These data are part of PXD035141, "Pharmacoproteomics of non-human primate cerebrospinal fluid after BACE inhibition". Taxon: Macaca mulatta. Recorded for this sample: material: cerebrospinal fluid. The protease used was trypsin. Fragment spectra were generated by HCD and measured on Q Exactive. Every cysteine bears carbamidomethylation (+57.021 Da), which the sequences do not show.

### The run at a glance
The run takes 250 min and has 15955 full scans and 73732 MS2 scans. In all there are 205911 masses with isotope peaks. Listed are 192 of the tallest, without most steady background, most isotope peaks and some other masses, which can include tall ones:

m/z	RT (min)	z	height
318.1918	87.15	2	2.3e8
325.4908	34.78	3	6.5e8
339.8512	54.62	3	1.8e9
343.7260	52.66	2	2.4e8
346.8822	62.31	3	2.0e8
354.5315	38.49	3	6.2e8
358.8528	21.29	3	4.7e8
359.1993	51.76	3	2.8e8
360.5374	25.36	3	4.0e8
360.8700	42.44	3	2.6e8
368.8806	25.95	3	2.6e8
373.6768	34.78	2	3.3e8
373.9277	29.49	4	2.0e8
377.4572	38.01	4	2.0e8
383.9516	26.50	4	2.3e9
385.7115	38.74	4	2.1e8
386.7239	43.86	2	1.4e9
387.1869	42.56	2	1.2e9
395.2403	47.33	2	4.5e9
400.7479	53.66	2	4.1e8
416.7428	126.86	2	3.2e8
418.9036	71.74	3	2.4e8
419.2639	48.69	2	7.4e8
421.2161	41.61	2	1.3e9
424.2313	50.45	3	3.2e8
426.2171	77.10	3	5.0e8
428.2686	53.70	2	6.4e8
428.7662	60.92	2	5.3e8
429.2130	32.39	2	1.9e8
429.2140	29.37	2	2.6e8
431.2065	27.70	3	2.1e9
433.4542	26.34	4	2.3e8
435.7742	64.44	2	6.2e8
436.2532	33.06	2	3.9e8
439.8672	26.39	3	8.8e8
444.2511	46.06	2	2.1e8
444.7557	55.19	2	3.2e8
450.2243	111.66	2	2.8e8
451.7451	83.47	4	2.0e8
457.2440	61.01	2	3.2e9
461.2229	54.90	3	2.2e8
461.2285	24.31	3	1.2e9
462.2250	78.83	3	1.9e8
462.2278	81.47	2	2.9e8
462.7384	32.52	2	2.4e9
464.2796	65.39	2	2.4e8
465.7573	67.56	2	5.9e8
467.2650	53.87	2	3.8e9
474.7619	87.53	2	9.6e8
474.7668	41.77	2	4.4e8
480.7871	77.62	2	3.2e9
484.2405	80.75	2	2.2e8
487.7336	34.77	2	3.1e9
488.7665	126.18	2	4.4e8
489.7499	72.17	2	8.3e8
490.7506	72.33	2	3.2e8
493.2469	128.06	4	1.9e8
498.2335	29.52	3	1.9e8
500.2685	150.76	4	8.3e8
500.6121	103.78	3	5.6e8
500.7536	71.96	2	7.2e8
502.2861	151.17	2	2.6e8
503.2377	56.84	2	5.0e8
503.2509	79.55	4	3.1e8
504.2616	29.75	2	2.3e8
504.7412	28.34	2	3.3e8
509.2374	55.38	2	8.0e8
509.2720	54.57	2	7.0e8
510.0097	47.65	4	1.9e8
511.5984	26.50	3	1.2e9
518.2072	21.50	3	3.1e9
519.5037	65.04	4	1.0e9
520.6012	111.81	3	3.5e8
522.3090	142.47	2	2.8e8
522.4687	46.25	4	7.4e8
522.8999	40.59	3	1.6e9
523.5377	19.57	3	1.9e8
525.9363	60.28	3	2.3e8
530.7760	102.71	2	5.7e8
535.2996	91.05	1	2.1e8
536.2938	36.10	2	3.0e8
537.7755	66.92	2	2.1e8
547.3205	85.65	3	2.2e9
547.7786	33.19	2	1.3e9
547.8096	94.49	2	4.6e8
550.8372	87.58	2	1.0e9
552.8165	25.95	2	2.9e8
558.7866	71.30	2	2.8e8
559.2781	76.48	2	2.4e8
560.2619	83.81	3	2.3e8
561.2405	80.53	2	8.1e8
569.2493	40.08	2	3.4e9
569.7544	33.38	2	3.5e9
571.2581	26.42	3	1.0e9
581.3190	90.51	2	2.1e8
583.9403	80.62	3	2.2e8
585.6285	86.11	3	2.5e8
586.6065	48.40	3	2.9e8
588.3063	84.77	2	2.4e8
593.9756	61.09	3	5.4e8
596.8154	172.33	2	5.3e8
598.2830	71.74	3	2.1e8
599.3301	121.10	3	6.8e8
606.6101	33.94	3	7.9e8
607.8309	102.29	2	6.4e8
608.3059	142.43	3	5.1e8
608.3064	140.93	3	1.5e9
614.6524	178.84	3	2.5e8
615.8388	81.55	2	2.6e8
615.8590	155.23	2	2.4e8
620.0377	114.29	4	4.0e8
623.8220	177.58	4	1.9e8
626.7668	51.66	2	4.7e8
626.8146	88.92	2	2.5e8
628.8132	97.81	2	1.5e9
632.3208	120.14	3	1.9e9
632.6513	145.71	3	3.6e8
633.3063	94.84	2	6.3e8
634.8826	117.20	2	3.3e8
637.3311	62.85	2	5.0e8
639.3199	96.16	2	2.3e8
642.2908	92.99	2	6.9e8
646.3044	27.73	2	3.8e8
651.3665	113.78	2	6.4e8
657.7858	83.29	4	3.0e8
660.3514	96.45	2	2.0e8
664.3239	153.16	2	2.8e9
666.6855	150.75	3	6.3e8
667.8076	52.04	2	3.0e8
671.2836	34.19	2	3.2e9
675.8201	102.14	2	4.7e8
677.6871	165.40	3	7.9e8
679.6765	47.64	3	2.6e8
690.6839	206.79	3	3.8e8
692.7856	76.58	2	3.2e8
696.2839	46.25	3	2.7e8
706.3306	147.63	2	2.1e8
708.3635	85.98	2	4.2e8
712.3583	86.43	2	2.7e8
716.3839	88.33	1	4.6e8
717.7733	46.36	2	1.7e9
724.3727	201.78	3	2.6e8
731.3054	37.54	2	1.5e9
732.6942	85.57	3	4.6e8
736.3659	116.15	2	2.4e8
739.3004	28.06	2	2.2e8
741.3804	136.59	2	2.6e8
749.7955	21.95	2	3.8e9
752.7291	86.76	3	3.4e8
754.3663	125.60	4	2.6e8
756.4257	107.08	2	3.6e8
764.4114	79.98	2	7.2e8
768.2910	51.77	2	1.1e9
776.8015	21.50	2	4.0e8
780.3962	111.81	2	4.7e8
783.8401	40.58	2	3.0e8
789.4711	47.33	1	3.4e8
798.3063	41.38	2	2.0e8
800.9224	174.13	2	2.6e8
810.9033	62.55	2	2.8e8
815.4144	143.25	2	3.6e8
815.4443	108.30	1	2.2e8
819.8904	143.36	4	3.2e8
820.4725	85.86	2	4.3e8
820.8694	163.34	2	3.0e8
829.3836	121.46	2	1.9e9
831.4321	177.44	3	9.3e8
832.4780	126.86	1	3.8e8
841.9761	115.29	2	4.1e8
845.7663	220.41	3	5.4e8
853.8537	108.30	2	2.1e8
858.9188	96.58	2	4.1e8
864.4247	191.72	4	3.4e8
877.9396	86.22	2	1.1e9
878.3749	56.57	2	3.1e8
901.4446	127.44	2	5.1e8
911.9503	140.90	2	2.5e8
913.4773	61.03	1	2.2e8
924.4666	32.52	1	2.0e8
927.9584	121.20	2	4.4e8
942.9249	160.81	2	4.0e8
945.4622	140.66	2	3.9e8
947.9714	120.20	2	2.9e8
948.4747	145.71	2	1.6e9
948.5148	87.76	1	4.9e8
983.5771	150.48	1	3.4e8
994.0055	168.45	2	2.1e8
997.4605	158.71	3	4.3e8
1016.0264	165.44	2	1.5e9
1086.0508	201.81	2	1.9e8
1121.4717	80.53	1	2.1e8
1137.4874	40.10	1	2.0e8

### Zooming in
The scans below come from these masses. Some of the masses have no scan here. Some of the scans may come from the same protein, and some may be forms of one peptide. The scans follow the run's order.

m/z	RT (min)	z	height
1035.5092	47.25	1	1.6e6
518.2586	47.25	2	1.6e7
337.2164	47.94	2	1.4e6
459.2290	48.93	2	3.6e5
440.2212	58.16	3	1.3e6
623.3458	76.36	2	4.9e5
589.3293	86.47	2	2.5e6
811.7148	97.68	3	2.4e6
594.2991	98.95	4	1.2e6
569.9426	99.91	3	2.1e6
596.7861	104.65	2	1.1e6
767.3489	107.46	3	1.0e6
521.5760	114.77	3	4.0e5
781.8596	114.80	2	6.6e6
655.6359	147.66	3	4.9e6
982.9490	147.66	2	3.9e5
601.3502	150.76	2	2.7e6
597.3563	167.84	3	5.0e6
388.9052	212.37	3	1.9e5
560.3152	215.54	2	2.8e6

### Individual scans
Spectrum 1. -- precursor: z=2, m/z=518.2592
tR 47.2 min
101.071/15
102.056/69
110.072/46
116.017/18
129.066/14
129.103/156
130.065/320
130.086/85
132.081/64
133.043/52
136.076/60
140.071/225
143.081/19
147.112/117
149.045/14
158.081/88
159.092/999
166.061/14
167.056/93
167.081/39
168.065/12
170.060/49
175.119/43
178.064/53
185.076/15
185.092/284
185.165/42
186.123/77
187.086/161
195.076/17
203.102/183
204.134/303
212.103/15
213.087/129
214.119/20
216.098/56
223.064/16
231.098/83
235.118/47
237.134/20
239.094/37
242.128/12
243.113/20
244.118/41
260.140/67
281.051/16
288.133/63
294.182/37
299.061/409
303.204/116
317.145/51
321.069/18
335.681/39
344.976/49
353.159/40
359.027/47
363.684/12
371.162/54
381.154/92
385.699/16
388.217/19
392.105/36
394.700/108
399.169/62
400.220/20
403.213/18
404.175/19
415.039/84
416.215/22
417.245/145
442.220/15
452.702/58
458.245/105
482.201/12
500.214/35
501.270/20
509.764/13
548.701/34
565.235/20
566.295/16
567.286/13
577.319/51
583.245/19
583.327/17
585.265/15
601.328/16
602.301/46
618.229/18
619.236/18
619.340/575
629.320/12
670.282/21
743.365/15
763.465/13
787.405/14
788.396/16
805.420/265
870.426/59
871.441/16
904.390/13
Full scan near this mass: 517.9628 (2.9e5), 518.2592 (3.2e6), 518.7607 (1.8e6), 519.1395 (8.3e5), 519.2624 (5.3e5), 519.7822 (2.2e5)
Putative peptide: ETWTTNVGK (0.99)
Assigned peaks:
- a1, 102.056
- y1-H2O, 129.103
- y1-NH3, 130.086
- y1, 147.112
- immonium W, 159.092
- y2-H2O, 186.123
- a2, 203.102
- y2, 204.134
- b2-H2O, 213.087
- internal NV, 214.119
- internal TN, 216.098
- b2, 231.098
- internal TW-CO, 260.140
- internal TW, 288.133
- y3, 303.204
- internal TTN, 317.145
- y7-NH3++, 394.700
- b3-H2O, 399.169
- y4-NH3, 400.220
- y7++, 403.213
- internal TTNV, 416.215
- y4, 417.245
- b4-H2O, 500.214
- y5-NH3, 501.270
- y6-H2O, 601.328
- y6, 619.340
- y7-H2O, 787.405
- y7-NH3, 788.396
- y7, 805.420

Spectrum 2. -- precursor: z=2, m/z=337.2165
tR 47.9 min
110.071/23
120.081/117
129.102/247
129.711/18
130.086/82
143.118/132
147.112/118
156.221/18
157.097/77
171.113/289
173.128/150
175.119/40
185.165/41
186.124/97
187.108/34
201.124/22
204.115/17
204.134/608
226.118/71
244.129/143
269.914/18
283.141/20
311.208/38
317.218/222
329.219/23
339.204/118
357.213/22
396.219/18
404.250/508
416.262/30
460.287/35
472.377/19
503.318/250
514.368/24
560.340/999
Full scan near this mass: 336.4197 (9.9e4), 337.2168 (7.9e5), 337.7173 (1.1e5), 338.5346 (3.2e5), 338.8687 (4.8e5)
Putative peptide: LGVSIGK (0.99)
Assigned peaks:
- y1-H2O, 129.102
- y1-NH3, 130.086
- a2, 143.118
- y1, 147.112
- internal GV, 157.097
- b2, 171.113
- internal SI-CO, 173.128
- y2-H2O, 186.124
- y2-NH3, 187.108
- internal SI, 201.124
- y2, 204.134
- internal GVS-H2O, 226.118
- internal GVS, 244.129
- y3, 317.218
- a4, 329.219
- b4-H2O, 339.204
- b4, 357.213
- y4, 404.250
- y5, 503.318
- y6, 560.340

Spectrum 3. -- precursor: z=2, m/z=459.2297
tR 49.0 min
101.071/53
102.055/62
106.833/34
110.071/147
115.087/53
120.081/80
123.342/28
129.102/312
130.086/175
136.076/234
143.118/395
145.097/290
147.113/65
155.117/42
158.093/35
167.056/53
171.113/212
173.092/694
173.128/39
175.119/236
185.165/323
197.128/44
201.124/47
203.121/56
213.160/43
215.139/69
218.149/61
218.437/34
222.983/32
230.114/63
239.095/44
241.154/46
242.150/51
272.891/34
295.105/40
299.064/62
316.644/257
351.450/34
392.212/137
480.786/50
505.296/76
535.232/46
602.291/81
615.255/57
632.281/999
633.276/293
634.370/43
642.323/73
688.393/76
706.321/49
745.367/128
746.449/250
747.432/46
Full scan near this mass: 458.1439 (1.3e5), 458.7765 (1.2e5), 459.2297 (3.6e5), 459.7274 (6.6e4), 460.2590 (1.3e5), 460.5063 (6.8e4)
Putative peptide: TAIPNMDR (0.50); else TALPNMDR (0.50)
Assigned peaks (first sequence):
- a2, 145.097
- y1-NH3, 158.093
- b2, 173.092
- y1, 175.119
- y5++, 316.644
- y4, 535.232
- y5-NH3, 615.255
- y5, 632.281
- y6, 745.367

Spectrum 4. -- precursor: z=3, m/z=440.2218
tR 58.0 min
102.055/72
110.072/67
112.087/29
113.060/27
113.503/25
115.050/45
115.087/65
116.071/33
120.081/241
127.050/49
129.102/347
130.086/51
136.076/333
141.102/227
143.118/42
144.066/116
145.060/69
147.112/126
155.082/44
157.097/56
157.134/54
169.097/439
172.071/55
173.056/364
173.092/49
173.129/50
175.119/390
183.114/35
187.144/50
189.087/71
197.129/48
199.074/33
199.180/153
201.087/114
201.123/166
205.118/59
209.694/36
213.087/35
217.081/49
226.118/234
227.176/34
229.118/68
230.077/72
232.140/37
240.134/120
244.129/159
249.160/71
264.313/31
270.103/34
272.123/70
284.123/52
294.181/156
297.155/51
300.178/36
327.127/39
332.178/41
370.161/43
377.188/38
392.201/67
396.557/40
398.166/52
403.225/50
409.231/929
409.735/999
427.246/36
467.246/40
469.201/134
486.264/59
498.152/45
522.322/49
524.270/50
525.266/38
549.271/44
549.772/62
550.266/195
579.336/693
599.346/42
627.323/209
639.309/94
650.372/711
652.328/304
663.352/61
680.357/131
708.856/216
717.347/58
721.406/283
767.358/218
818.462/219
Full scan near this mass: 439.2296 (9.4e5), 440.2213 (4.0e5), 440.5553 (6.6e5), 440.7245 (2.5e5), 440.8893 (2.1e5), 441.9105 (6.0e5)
Putative peptide: DGVGGDPAAGLPHR (0.99)
Assigned peaks:
- immonium H, 110.072
- immonium R-NH3, 112.087
- internal GG, 115.050
- internal GV-CO, 129.102
- internal PA-CO, 141.102
- a2, 145.060
- internal GV, 157.097
- internal PA, 169.097
- b2, 173.056
- y1, 175.119
- y3++, 205.118
- internal DP, 213.087
- internal GGD, 230.077
- internal PAA, 240.134
- a3, 244.129
- b3, 272.123
- internal DPA, 284.123
- internal PAAG, 297.155
- internal GGDP, 327.127
- y3-NH3, 392.201
- y3, 409.231
- y8++, 409.735
- y9++, 467.246
- y11++, 524.270
- y5, 579.336
- y6, 650.372
- y7, 721.406
- y8, 818.462

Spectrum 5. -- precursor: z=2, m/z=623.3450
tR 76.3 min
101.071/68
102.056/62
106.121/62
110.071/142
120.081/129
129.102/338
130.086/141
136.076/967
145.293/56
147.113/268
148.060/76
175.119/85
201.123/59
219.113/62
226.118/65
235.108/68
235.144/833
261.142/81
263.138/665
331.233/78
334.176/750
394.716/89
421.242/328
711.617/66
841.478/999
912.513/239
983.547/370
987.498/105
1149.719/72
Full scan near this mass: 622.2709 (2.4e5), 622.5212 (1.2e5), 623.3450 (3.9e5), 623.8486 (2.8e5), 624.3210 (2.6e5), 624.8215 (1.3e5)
Putative peptide: VYAAPQLQVEK (0.90)
Assigned peaks:
- immonium Q, 101.071
- immonium E, 102.056
- y1-H2O, 129.102
- y1-NH3, 130.086
- immonium Y, 136.076
- y1, 147.113
- internal PQ, 226.118
- internal YA, 235.108
- a2, 235.144
- b2, 263.138
- b3, 334.176
- y7++, 421.242
- y7, 841.478
- y8, 912.513
- y9, 983.547

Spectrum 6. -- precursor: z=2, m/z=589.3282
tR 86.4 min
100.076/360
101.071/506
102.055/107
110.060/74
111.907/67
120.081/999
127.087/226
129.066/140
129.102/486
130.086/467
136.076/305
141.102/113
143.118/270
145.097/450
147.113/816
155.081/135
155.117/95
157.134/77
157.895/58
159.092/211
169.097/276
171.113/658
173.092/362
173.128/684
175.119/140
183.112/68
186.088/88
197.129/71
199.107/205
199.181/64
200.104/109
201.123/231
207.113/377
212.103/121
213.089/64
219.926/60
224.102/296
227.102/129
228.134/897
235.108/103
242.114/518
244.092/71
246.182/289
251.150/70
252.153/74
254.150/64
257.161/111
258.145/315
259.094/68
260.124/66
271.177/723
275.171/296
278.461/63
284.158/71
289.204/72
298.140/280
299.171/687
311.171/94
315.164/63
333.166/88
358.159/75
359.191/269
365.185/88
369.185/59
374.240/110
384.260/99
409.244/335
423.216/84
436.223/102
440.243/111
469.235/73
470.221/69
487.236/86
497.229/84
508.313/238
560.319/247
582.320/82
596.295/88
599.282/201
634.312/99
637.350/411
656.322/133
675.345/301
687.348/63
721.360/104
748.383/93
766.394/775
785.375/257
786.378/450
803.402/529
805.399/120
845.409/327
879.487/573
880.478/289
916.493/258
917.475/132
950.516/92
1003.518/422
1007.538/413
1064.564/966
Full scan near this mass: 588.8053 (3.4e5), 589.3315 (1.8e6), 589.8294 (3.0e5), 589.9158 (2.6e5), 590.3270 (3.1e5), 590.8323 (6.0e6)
Putative peptide: IGGAIEEVYVK (0.99)
Assigned peaks:
- immonium E, 102.055
- y1-H2O, 129.102
- y1-NH3, 130.086
- immonium Y, 136.076
- a2, 143.118
- y1, 147.113
- b2, 171.113
- internal GGA, 186.088
- b3, 228.134
- y2, 246.182
- a4, 271.177
- b4, 299.171
- internal EEV, 358.159
- y3, 409.244
- y7++, 440.243
- y4, 508.313
- y5, 637.350
- y6-H2O, 748.383
- y6, 766.394
- y7, 879.487
- y8, 950.516
- y9, 1007.538
- y10, 1064.564

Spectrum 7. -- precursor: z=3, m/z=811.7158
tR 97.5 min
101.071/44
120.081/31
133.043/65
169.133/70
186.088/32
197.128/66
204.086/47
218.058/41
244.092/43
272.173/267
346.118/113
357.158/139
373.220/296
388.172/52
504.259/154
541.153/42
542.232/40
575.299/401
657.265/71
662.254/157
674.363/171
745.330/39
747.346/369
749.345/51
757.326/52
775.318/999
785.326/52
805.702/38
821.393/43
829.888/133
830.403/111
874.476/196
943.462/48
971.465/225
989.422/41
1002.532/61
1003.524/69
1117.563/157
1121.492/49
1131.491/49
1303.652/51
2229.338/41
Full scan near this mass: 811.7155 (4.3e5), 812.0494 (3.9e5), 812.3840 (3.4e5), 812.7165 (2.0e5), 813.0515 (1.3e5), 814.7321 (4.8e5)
Putative peptide: REECSIPVCGQDQVTVAMTPR (0.99)
Assigned peaks:
- immonium Q, 101.071
- immonium C(cam), 133.043
- internal PV-CO, 169.133
- internal GQ, 186.088
- internal PV, 197.128
- internal CG, 218.058
- internal QD, 244.092
- y2, 272.173
- internal CGQ, 346.118
- internal PVC, 357.158
- y3, 373.220
- b6++, 388.172
- y4, 504.259
- y5, 575.299
- internal PVCGQD, 657.265
- b5, 662.254
- y6, 674.363
- b6-H2O, 757.326
- parent-H2O+++, 805.702
- y15-NH3++, 821.393
- y15++, 829.888
- y8, 874.476
- a8, 943.462
- b8, 971.465
- y9, 1002.532
- y10, 1117.563
- b20-NH3++, 1121.492
- b9, 1131.491

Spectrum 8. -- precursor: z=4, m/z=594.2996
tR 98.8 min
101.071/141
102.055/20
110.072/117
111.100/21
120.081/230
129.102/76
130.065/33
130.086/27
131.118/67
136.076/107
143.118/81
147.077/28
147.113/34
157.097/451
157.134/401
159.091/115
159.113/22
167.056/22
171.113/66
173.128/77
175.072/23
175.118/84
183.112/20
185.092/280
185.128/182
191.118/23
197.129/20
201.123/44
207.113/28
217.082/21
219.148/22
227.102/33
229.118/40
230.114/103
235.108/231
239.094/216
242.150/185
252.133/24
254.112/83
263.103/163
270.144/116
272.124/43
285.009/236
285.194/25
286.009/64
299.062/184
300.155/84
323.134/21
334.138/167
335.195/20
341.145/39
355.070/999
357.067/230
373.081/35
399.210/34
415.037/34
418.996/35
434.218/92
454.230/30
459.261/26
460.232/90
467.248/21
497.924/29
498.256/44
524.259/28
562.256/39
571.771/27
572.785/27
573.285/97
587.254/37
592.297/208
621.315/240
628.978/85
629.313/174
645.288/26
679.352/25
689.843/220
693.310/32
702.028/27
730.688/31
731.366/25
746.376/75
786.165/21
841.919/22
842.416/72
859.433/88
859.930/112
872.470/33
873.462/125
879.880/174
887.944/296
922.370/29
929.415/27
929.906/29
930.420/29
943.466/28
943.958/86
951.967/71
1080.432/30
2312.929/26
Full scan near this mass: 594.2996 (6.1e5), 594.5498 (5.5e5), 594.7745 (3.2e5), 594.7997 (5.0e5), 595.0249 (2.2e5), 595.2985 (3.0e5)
Putative peptide: SPSSLQGPELHGWRPPVDCVR (0.99)
Assigned peaks:
- immonium Q, 101.071
- immonium E, 102.055
- immonium H, 110.072
- a2, 157.097
- immonium W, 159.091
- y1, 175.118
- b2, 185.092
- b3-H2O, 254.112
- b3, 272.124
- b4-H2O, 341.145
- y3, 434.218
- b5-H2O, 454.230
- y11+++, 460.232
- y12+++, 497.924
- y12+++ isotope, 498.256
- y14+++, 573.285
- y15+++, 592.297
- y10++, 621.315
- y11++, 689.843
- y12++, 746.376
- y7, 842.416
- y14++, 859.433
- y14++ isotope, 859.930
- y15++, 887.944
- y16-NH3++, 943.466
- y16++, 951.967

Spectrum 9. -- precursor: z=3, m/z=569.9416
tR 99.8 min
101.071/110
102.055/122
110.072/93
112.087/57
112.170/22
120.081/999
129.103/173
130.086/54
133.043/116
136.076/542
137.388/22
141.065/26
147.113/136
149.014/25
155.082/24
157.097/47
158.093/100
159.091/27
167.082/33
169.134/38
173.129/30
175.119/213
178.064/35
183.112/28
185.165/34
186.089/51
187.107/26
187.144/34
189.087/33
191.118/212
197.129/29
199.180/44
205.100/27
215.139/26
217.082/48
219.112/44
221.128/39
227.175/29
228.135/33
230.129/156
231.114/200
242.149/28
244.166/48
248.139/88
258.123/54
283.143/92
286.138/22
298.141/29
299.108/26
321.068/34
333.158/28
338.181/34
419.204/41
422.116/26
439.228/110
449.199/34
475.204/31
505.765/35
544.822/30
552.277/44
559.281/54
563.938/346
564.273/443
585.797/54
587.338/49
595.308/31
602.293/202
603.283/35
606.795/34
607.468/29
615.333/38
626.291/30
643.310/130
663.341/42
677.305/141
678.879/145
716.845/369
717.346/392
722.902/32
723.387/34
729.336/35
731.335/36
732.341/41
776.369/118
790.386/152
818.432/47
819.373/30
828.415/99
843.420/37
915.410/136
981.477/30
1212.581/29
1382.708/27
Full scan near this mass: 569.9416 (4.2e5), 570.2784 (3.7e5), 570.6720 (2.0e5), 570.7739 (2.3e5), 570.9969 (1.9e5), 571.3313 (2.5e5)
Putative peptide: QFFDRVPSEYTYR (0.99)
Assigned peaks:
- a1, 101.071
- immonium E, 102.055
- immonium R-NH3, 112.087
- immonium F, 120.081
- immonium Y, 136.076
- y1-NH3, 158.093
- internal VP-CO, 169.134
- y1, 175.119
- internal SE-CO, 189.087
- internal VP, 197.129
- internal SE, 217.082
- a2, 248.139
- b2-H2O, 258.123
- y2, 338.181
- internal FDR, 419.204
- y3, 439.228
- parent-H2O+++, 563.938
- parent-H2O+++ isotope, 564.273
- y9++, 585.797
- y4, 602.293
- b10-H2O++, 626.291
- y10++, 643.310
- b5-NH3, 677.305
- y11++, 716.845
- y11++ isotope, 717.346
- y5, 731.335
- b6-NH3, 776.369
- y12++, 790.386
- y7, 915.410

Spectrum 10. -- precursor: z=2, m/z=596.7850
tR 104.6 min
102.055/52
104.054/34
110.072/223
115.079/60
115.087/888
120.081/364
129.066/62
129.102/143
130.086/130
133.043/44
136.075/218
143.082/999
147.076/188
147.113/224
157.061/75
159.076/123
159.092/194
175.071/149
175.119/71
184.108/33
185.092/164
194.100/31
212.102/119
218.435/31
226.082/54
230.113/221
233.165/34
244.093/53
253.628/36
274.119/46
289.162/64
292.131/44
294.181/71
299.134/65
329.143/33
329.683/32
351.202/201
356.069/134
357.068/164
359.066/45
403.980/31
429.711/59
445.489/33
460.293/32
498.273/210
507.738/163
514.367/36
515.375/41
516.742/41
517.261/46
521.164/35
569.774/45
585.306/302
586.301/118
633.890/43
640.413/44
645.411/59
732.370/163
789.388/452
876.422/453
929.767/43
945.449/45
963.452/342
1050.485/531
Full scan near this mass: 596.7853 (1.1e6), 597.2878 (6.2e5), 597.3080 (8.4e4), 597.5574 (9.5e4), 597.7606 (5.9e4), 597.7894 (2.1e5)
Putative peptide: AASSSGFSFGFK (0.99)
Assigned peaks:
- a2, 115.087
- immonium F, 120.081
- y1-H2O, 129.102
- y1-NH3, 130.086
- b2, 143.082
- internal SS-CO, 147.076
- y1, 147.113
- internal SS-H2O, 157.061
- internal AS, 159.076
- internal SS, 175.071
- b3-H2O, 212.102
- b3, 230.113
- internal SGF-H2O, 274.119
- internal SGF, 292.131
- y2, 294.181
- b4-H2O, 299.134
- y3, 351.202
- y8-H2O++, 429.711
- y4, 498.273
- y10-H2O++, 516.742
- y5, 585.306
- y6, 732.370
- y7, 789.388
- y8, 876.422
- y9-H2O, 945.449
- y9, 963.452
- y10, 1050.485

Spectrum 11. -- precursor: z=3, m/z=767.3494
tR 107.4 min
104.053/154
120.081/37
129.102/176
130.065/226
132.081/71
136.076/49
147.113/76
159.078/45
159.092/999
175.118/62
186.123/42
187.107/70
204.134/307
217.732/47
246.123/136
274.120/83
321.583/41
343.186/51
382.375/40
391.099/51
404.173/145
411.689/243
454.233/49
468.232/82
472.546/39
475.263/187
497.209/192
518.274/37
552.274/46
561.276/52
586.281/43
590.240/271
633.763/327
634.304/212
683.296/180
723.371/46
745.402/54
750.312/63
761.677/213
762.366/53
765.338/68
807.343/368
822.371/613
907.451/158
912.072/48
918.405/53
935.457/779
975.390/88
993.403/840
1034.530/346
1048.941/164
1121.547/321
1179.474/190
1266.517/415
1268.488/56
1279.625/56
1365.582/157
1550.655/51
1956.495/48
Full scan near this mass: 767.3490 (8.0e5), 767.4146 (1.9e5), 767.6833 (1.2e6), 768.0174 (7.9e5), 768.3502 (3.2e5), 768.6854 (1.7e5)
Putative peptide: RWYQMGIVSWGEGCDRDGK (0.99)
Assigned peaks:
- immonium M, 104.053
- y1-H2O, 129.102
- immonium Y, 136.076
- y1, 147.113
- immonium W, 159.092
- y2-H2O, 186.123
- y2-NH3, 187.107
- y2, 204.134
- internal SW-CO, 246.123
- internal SW, 274.120
- b2, 343.186
- y7++, 404.173
- b6++, 411.689
- b7++, 468.232
- y4, 475.263
- y9++, 497.209
- b9-H2O++, 552.274
- b9++, 561.276
- y10++, 590.240
- y11++, 633.763
- b4, 634.304
- y12++, 683.296
- y6, 750.312
- parent-NH3+++, 761.677
- b5, 765.338
- y7, 807.343
- b6, 822.371
- b7, 935.457
- y9-H2O, 975.390
- y9, 993.403
- b8, 1034.530
- b17++, 1048.941
- b9, 1121.547
- y10, 1179.474
- y11, 1266.517
- y12, 1365.582

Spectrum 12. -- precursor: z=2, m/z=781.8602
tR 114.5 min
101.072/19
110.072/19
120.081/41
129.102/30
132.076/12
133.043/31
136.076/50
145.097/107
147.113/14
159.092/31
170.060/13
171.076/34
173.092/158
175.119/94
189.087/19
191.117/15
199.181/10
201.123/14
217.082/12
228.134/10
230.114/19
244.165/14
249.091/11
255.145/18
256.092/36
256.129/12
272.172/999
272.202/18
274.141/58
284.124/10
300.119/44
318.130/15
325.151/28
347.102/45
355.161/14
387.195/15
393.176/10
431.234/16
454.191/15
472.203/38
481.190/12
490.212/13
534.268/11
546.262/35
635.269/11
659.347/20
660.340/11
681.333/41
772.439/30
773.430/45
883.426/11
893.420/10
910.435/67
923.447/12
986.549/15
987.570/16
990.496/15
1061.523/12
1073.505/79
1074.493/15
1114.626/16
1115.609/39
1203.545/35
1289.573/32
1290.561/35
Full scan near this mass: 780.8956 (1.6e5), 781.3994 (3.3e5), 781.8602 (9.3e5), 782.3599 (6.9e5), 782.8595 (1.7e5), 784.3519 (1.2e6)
Putative peptide: TATSEYQTFFDPR (0.99)
Assigned peaks:
- immonium Q, 101.072
- immonium F, 120.081
- immonium Y, 136.076
- a2, 145.097
- internal TS-H2O, 171.076
- b2, 173.092
- y1, 175.119
- internal TS, 189.087
- internal SE, 217.082
- internal QT, 230.114
- y2-NH3, 255.145
- b3-H2O, 256.129
- y2, 272.172
- b3, 274.141
- internal TSE-H2O, 300.119
- internal TSE, 318.130
- y3, 387.195
- internal YQT, 393.176
- b5-H2O, 472.203
- internal TSEY, 481.190
- b5, 490.212
- y4, 534.268
- b6-H2O, 635.269
- y5, 681.333
- y7-NH3, 893.420
- y7, 910.435
- y8, 1073.505
- y10, 1289.573
Further peaks fit a co-eluting peptide: ADCVQTLLLDQQR (2+), giving b3 347.102, y3 431.234, y4 546.262, y5 659.347, y9 1114.626

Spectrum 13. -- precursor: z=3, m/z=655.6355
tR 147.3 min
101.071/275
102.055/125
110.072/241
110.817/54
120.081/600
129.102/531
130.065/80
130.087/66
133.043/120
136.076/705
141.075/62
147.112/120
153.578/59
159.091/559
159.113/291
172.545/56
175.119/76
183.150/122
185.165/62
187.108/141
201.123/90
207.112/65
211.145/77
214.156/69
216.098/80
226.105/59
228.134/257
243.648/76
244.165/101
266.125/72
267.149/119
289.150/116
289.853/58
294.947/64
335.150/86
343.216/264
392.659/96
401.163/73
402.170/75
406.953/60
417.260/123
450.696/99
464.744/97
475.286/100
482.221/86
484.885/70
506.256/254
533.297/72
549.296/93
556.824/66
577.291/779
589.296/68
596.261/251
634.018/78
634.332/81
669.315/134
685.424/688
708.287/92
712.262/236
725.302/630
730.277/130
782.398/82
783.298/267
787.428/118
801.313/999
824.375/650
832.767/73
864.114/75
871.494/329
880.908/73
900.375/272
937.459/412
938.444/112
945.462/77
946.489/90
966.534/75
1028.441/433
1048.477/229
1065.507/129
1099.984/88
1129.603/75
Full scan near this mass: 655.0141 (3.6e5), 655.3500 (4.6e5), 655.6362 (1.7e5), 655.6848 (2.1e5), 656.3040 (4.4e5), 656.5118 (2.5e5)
Putative peptide: HQDFDSAVQLVENFCR (0.99)
Assigned peaks:
- immonium Q, 101.071
- immonium E, 102.055
- immonium H, 110.072
- immonium F, 120.081
- immonium C(cam), 133.043
- y1, 175.119
- b2, 266.125
- y2, 335.150
- b7++, 401.163
- b8++, 450.696
- y3, 482.221
- y4, 596.261
- y5-NH3, 708.287
- b6-H2O, 712.262
- y5, 725.302
- b6, 730.277
- b7-H2O, 783.298
- b7, 801.313
- y6, 824.375
- b8, 900.375
- y7, 937.459
- b9, 1028.441
- y8-NH3, 1048.477
- y8, 1065.507
Further peaks fit a co-eluting peptide: RFICPLTGM[+15.9949]WPINTLK (3+), giving y1 147.112, b3 417.260, y4 475.286, b4 577.291, y6 685.424, b6 787.428

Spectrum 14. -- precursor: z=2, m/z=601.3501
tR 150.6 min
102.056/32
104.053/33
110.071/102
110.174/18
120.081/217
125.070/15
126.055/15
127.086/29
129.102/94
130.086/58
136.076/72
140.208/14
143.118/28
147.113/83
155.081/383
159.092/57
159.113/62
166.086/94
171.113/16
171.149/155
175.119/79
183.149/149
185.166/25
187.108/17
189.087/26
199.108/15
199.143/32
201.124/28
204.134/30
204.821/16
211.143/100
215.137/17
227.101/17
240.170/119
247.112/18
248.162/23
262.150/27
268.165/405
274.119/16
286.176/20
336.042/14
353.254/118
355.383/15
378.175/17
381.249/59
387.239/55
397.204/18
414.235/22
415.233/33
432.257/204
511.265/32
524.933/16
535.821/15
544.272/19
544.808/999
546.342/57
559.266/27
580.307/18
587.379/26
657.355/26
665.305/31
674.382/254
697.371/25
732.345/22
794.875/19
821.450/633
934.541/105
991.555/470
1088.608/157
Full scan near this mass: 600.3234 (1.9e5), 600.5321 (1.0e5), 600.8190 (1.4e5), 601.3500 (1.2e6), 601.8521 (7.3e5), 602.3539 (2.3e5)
Putative peptide: IPGIFELGISR (0.99)
Assigned peaks:
- immonium E, 102.056
- immonium F, 120.081
- internal PG-CO, 127.086
- internal GI-CO, 143.118
- internal PG, 155.081
- internal GI, 171.113
- y1, 175.119
- a2, 183.149
- internal IS, 201.124
- b2, 211.143
- a3, 240.170
- y2, 262.150
- b3, 268.165
- a4, 353.254
- b4, 381.249
- y4-NH3, 415.233
- y4, 432.257
- internal PGIFE, 544.272
- y10++, 544.808
- b6, 657.355
- y6, 674.382
- y7, 821.450
- y8, 934.541
- y9, 991.555
- y10, 1088.608

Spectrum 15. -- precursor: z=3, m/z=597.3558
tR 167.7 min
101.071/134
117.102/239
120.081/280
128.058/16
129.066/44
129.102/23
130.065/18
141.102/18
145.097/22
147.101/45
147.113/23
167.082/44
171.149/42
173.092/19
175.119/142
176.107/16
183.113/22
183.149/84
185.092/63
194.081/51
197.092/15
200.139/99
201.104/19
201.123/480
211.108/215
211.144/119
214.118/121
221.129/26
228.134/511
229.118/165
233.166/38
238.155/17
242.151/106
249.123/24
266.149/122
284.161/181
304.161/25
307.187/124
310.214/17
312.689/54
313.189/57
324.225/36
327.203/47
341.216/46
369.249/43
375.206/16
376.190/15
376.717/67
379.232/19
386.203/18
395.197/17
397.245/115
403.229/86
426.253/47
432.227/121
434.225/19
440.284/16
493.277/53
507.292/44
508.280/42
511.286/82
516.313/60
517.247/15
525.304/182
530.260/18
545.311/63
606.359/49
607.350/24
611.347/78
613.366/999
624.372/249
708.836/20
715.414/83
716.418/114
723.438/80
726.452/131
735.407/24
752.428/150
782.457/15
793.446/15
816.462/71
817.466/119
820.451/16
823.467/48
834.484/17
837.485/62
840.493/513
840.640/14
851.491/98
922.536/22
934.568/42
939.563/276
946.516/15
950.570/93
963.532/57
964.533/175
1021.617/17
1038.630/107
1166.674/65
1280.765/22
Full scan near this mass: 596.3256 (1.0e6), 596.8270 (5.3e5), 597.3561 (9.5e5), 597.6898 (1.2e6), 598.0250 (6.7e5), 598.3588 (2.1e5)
Putative peptide: VQPSVLQVVNLPIVER (0.70); else VQPSVLQVVNLPLVER (0.30)
Assigned peaks (first sequence):
- immonium Q, 101.071
- internal PS-H2O, 167.082
- y1, 175.119
- internal LP-CO, 183.149
- internal PS, 185.092
- a2, 200.139
- b2-NH3, 211.108
- internal LP, 211.144
- internal VN, 214.118
- b2, 228.134
- internal LQ, 242.151
- internal PSV-H2O, 266.149
- internal PSV, 284.161
- y2, 304.161
- y5++, 307.187
- internal PIV, 310.214
- internal VVN, 313.189
- internal QVV, 327.203
- internal VLQ, 341.216
- y3-NH3, 386.203
- b4-NH3, 395.197
- internal PSVL, 397.245
- y3, 403.229
- internal VLQV, 440.284
- b5-H2O, 493.277
- b5, 511.286
- y4, 516.313
- internal PSVLQ, 525.304
- b6-H2O, 606.359
- b6-NH3, 607.350
- y5, 613.366
- b6, 624.372
- y6, 726.452
- b7-NH3, 735.407
- b7, 752.428
- y7-NH3, 823.467
- y15-NH3++, 837.485
- y7, 840.493
- b8, 851.491
- y8-NH3, 922.536
- y8, 939.563
- b9, 950.570
- y9, 1038.630
Further peaks fit a co-eluting peptide: DIFTGLIGPMK (2+), giving y1 147.113, b2 229.118, y3 375.206, y4 432.227, y5 545.311, y7 715.414, y8 816.462, y9 963.532

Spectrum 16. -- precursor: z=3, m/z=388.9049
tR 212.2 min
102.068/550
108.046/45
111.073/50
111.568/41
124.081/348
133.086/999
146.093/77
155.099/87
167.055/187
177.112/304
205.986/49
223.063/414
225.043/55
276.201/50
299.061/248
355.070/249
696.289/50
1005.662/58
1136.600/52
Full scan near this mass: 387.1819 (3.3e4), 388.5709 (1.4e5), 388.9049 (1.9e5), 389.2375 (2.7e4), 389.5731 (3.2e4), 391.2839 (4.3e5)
Putative peptide: no reliable match

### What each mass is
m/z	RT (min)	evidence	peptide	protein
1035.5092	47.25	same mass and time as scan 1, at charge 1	ETWTTNVGK	Prothrombin (A0A5F8AUQ8)
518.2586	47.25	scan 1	ETWTTNVGK	Prothrombin (A0A5F8AUQ8)
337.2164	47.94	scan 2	LGVSIGK	Complement component C8 beta chain (G7MH97)
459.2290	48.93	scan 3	TAIPNMDR (I or L uncertain)	Cadherin-8 (A0A8J8Y887)
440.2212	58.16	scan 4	DGVGGDPAAGLPHR	LMAN1
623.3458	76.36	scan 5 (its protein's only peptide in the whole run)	VYAAPQLQVEK	MGAT1 (rests on one peptide)
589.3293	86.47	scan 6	IGGAIEEVYVK	Complement component C8 beta chain (G7MH97)
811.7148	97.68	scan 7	REECSIPVCGQDQVTVAMTPR	Prothrombin (A0A5F8AUQ8)
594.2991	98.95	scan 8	SPSSLQGPELHGWRPPVDCVR	GFRA2
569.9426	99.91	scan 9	QFFDRVPSEYTYR	GFRA2
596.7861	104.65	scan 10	AASSSGFSFGFK	Complement component C8 beta chain (G7MH97)
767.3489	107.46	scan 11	RWYQMGIVSWGEGCDRDGK	Prothrombin (A0A5F8AUQ8)
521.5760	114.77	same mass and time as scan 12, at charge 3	TATSEYQTFFDPR	Prothrombin (A0A5F8AUQ8)
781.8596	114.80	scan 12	TATSEYQTFFDPR	Prothrombin (A0A5F8AUQ8)
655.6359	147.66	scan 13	HQDFDSAVQLVENFCR	Prothrombin (A0A5F8AUQ8)
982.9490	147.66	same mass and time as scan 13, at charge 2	HQDFDSAVQLVENFCR	Prothrombin (A0A5F8AUQ8)
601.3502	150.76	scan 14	IPGIFELGISR	Complement component C8 beta chain (G7MH97)
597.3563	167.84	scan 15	VQPSVLQVVNLPIVER (I or L uncertain)	Prothrombin (A0A5F8AUQ8)
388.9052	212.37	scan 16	not assigned	-
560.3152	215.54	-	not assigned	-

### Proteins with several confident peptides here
- Scans 1, 7, 11, 12, 13 and 15: 6 peptides of Prothrombin (F2, A0A5F8AUQ8). These scans cover residues 225-245, 292-307, 359-371, 519-543 and 591-609 of its 632 residues.
- Scans 2, 6, 10 and 14: 4 peptides of Complement component C8 beta chain (EGK_00817, G7MH97). These scans cover residues 248-270 and 385-402 of its 591 residues.
- Scans 8 and 9: 2 peptides of GDNF family receptor alpha-2 (GFRA2, I2CTQ6). These scans cover residues 22-42 and 206-218 of its 464 residues.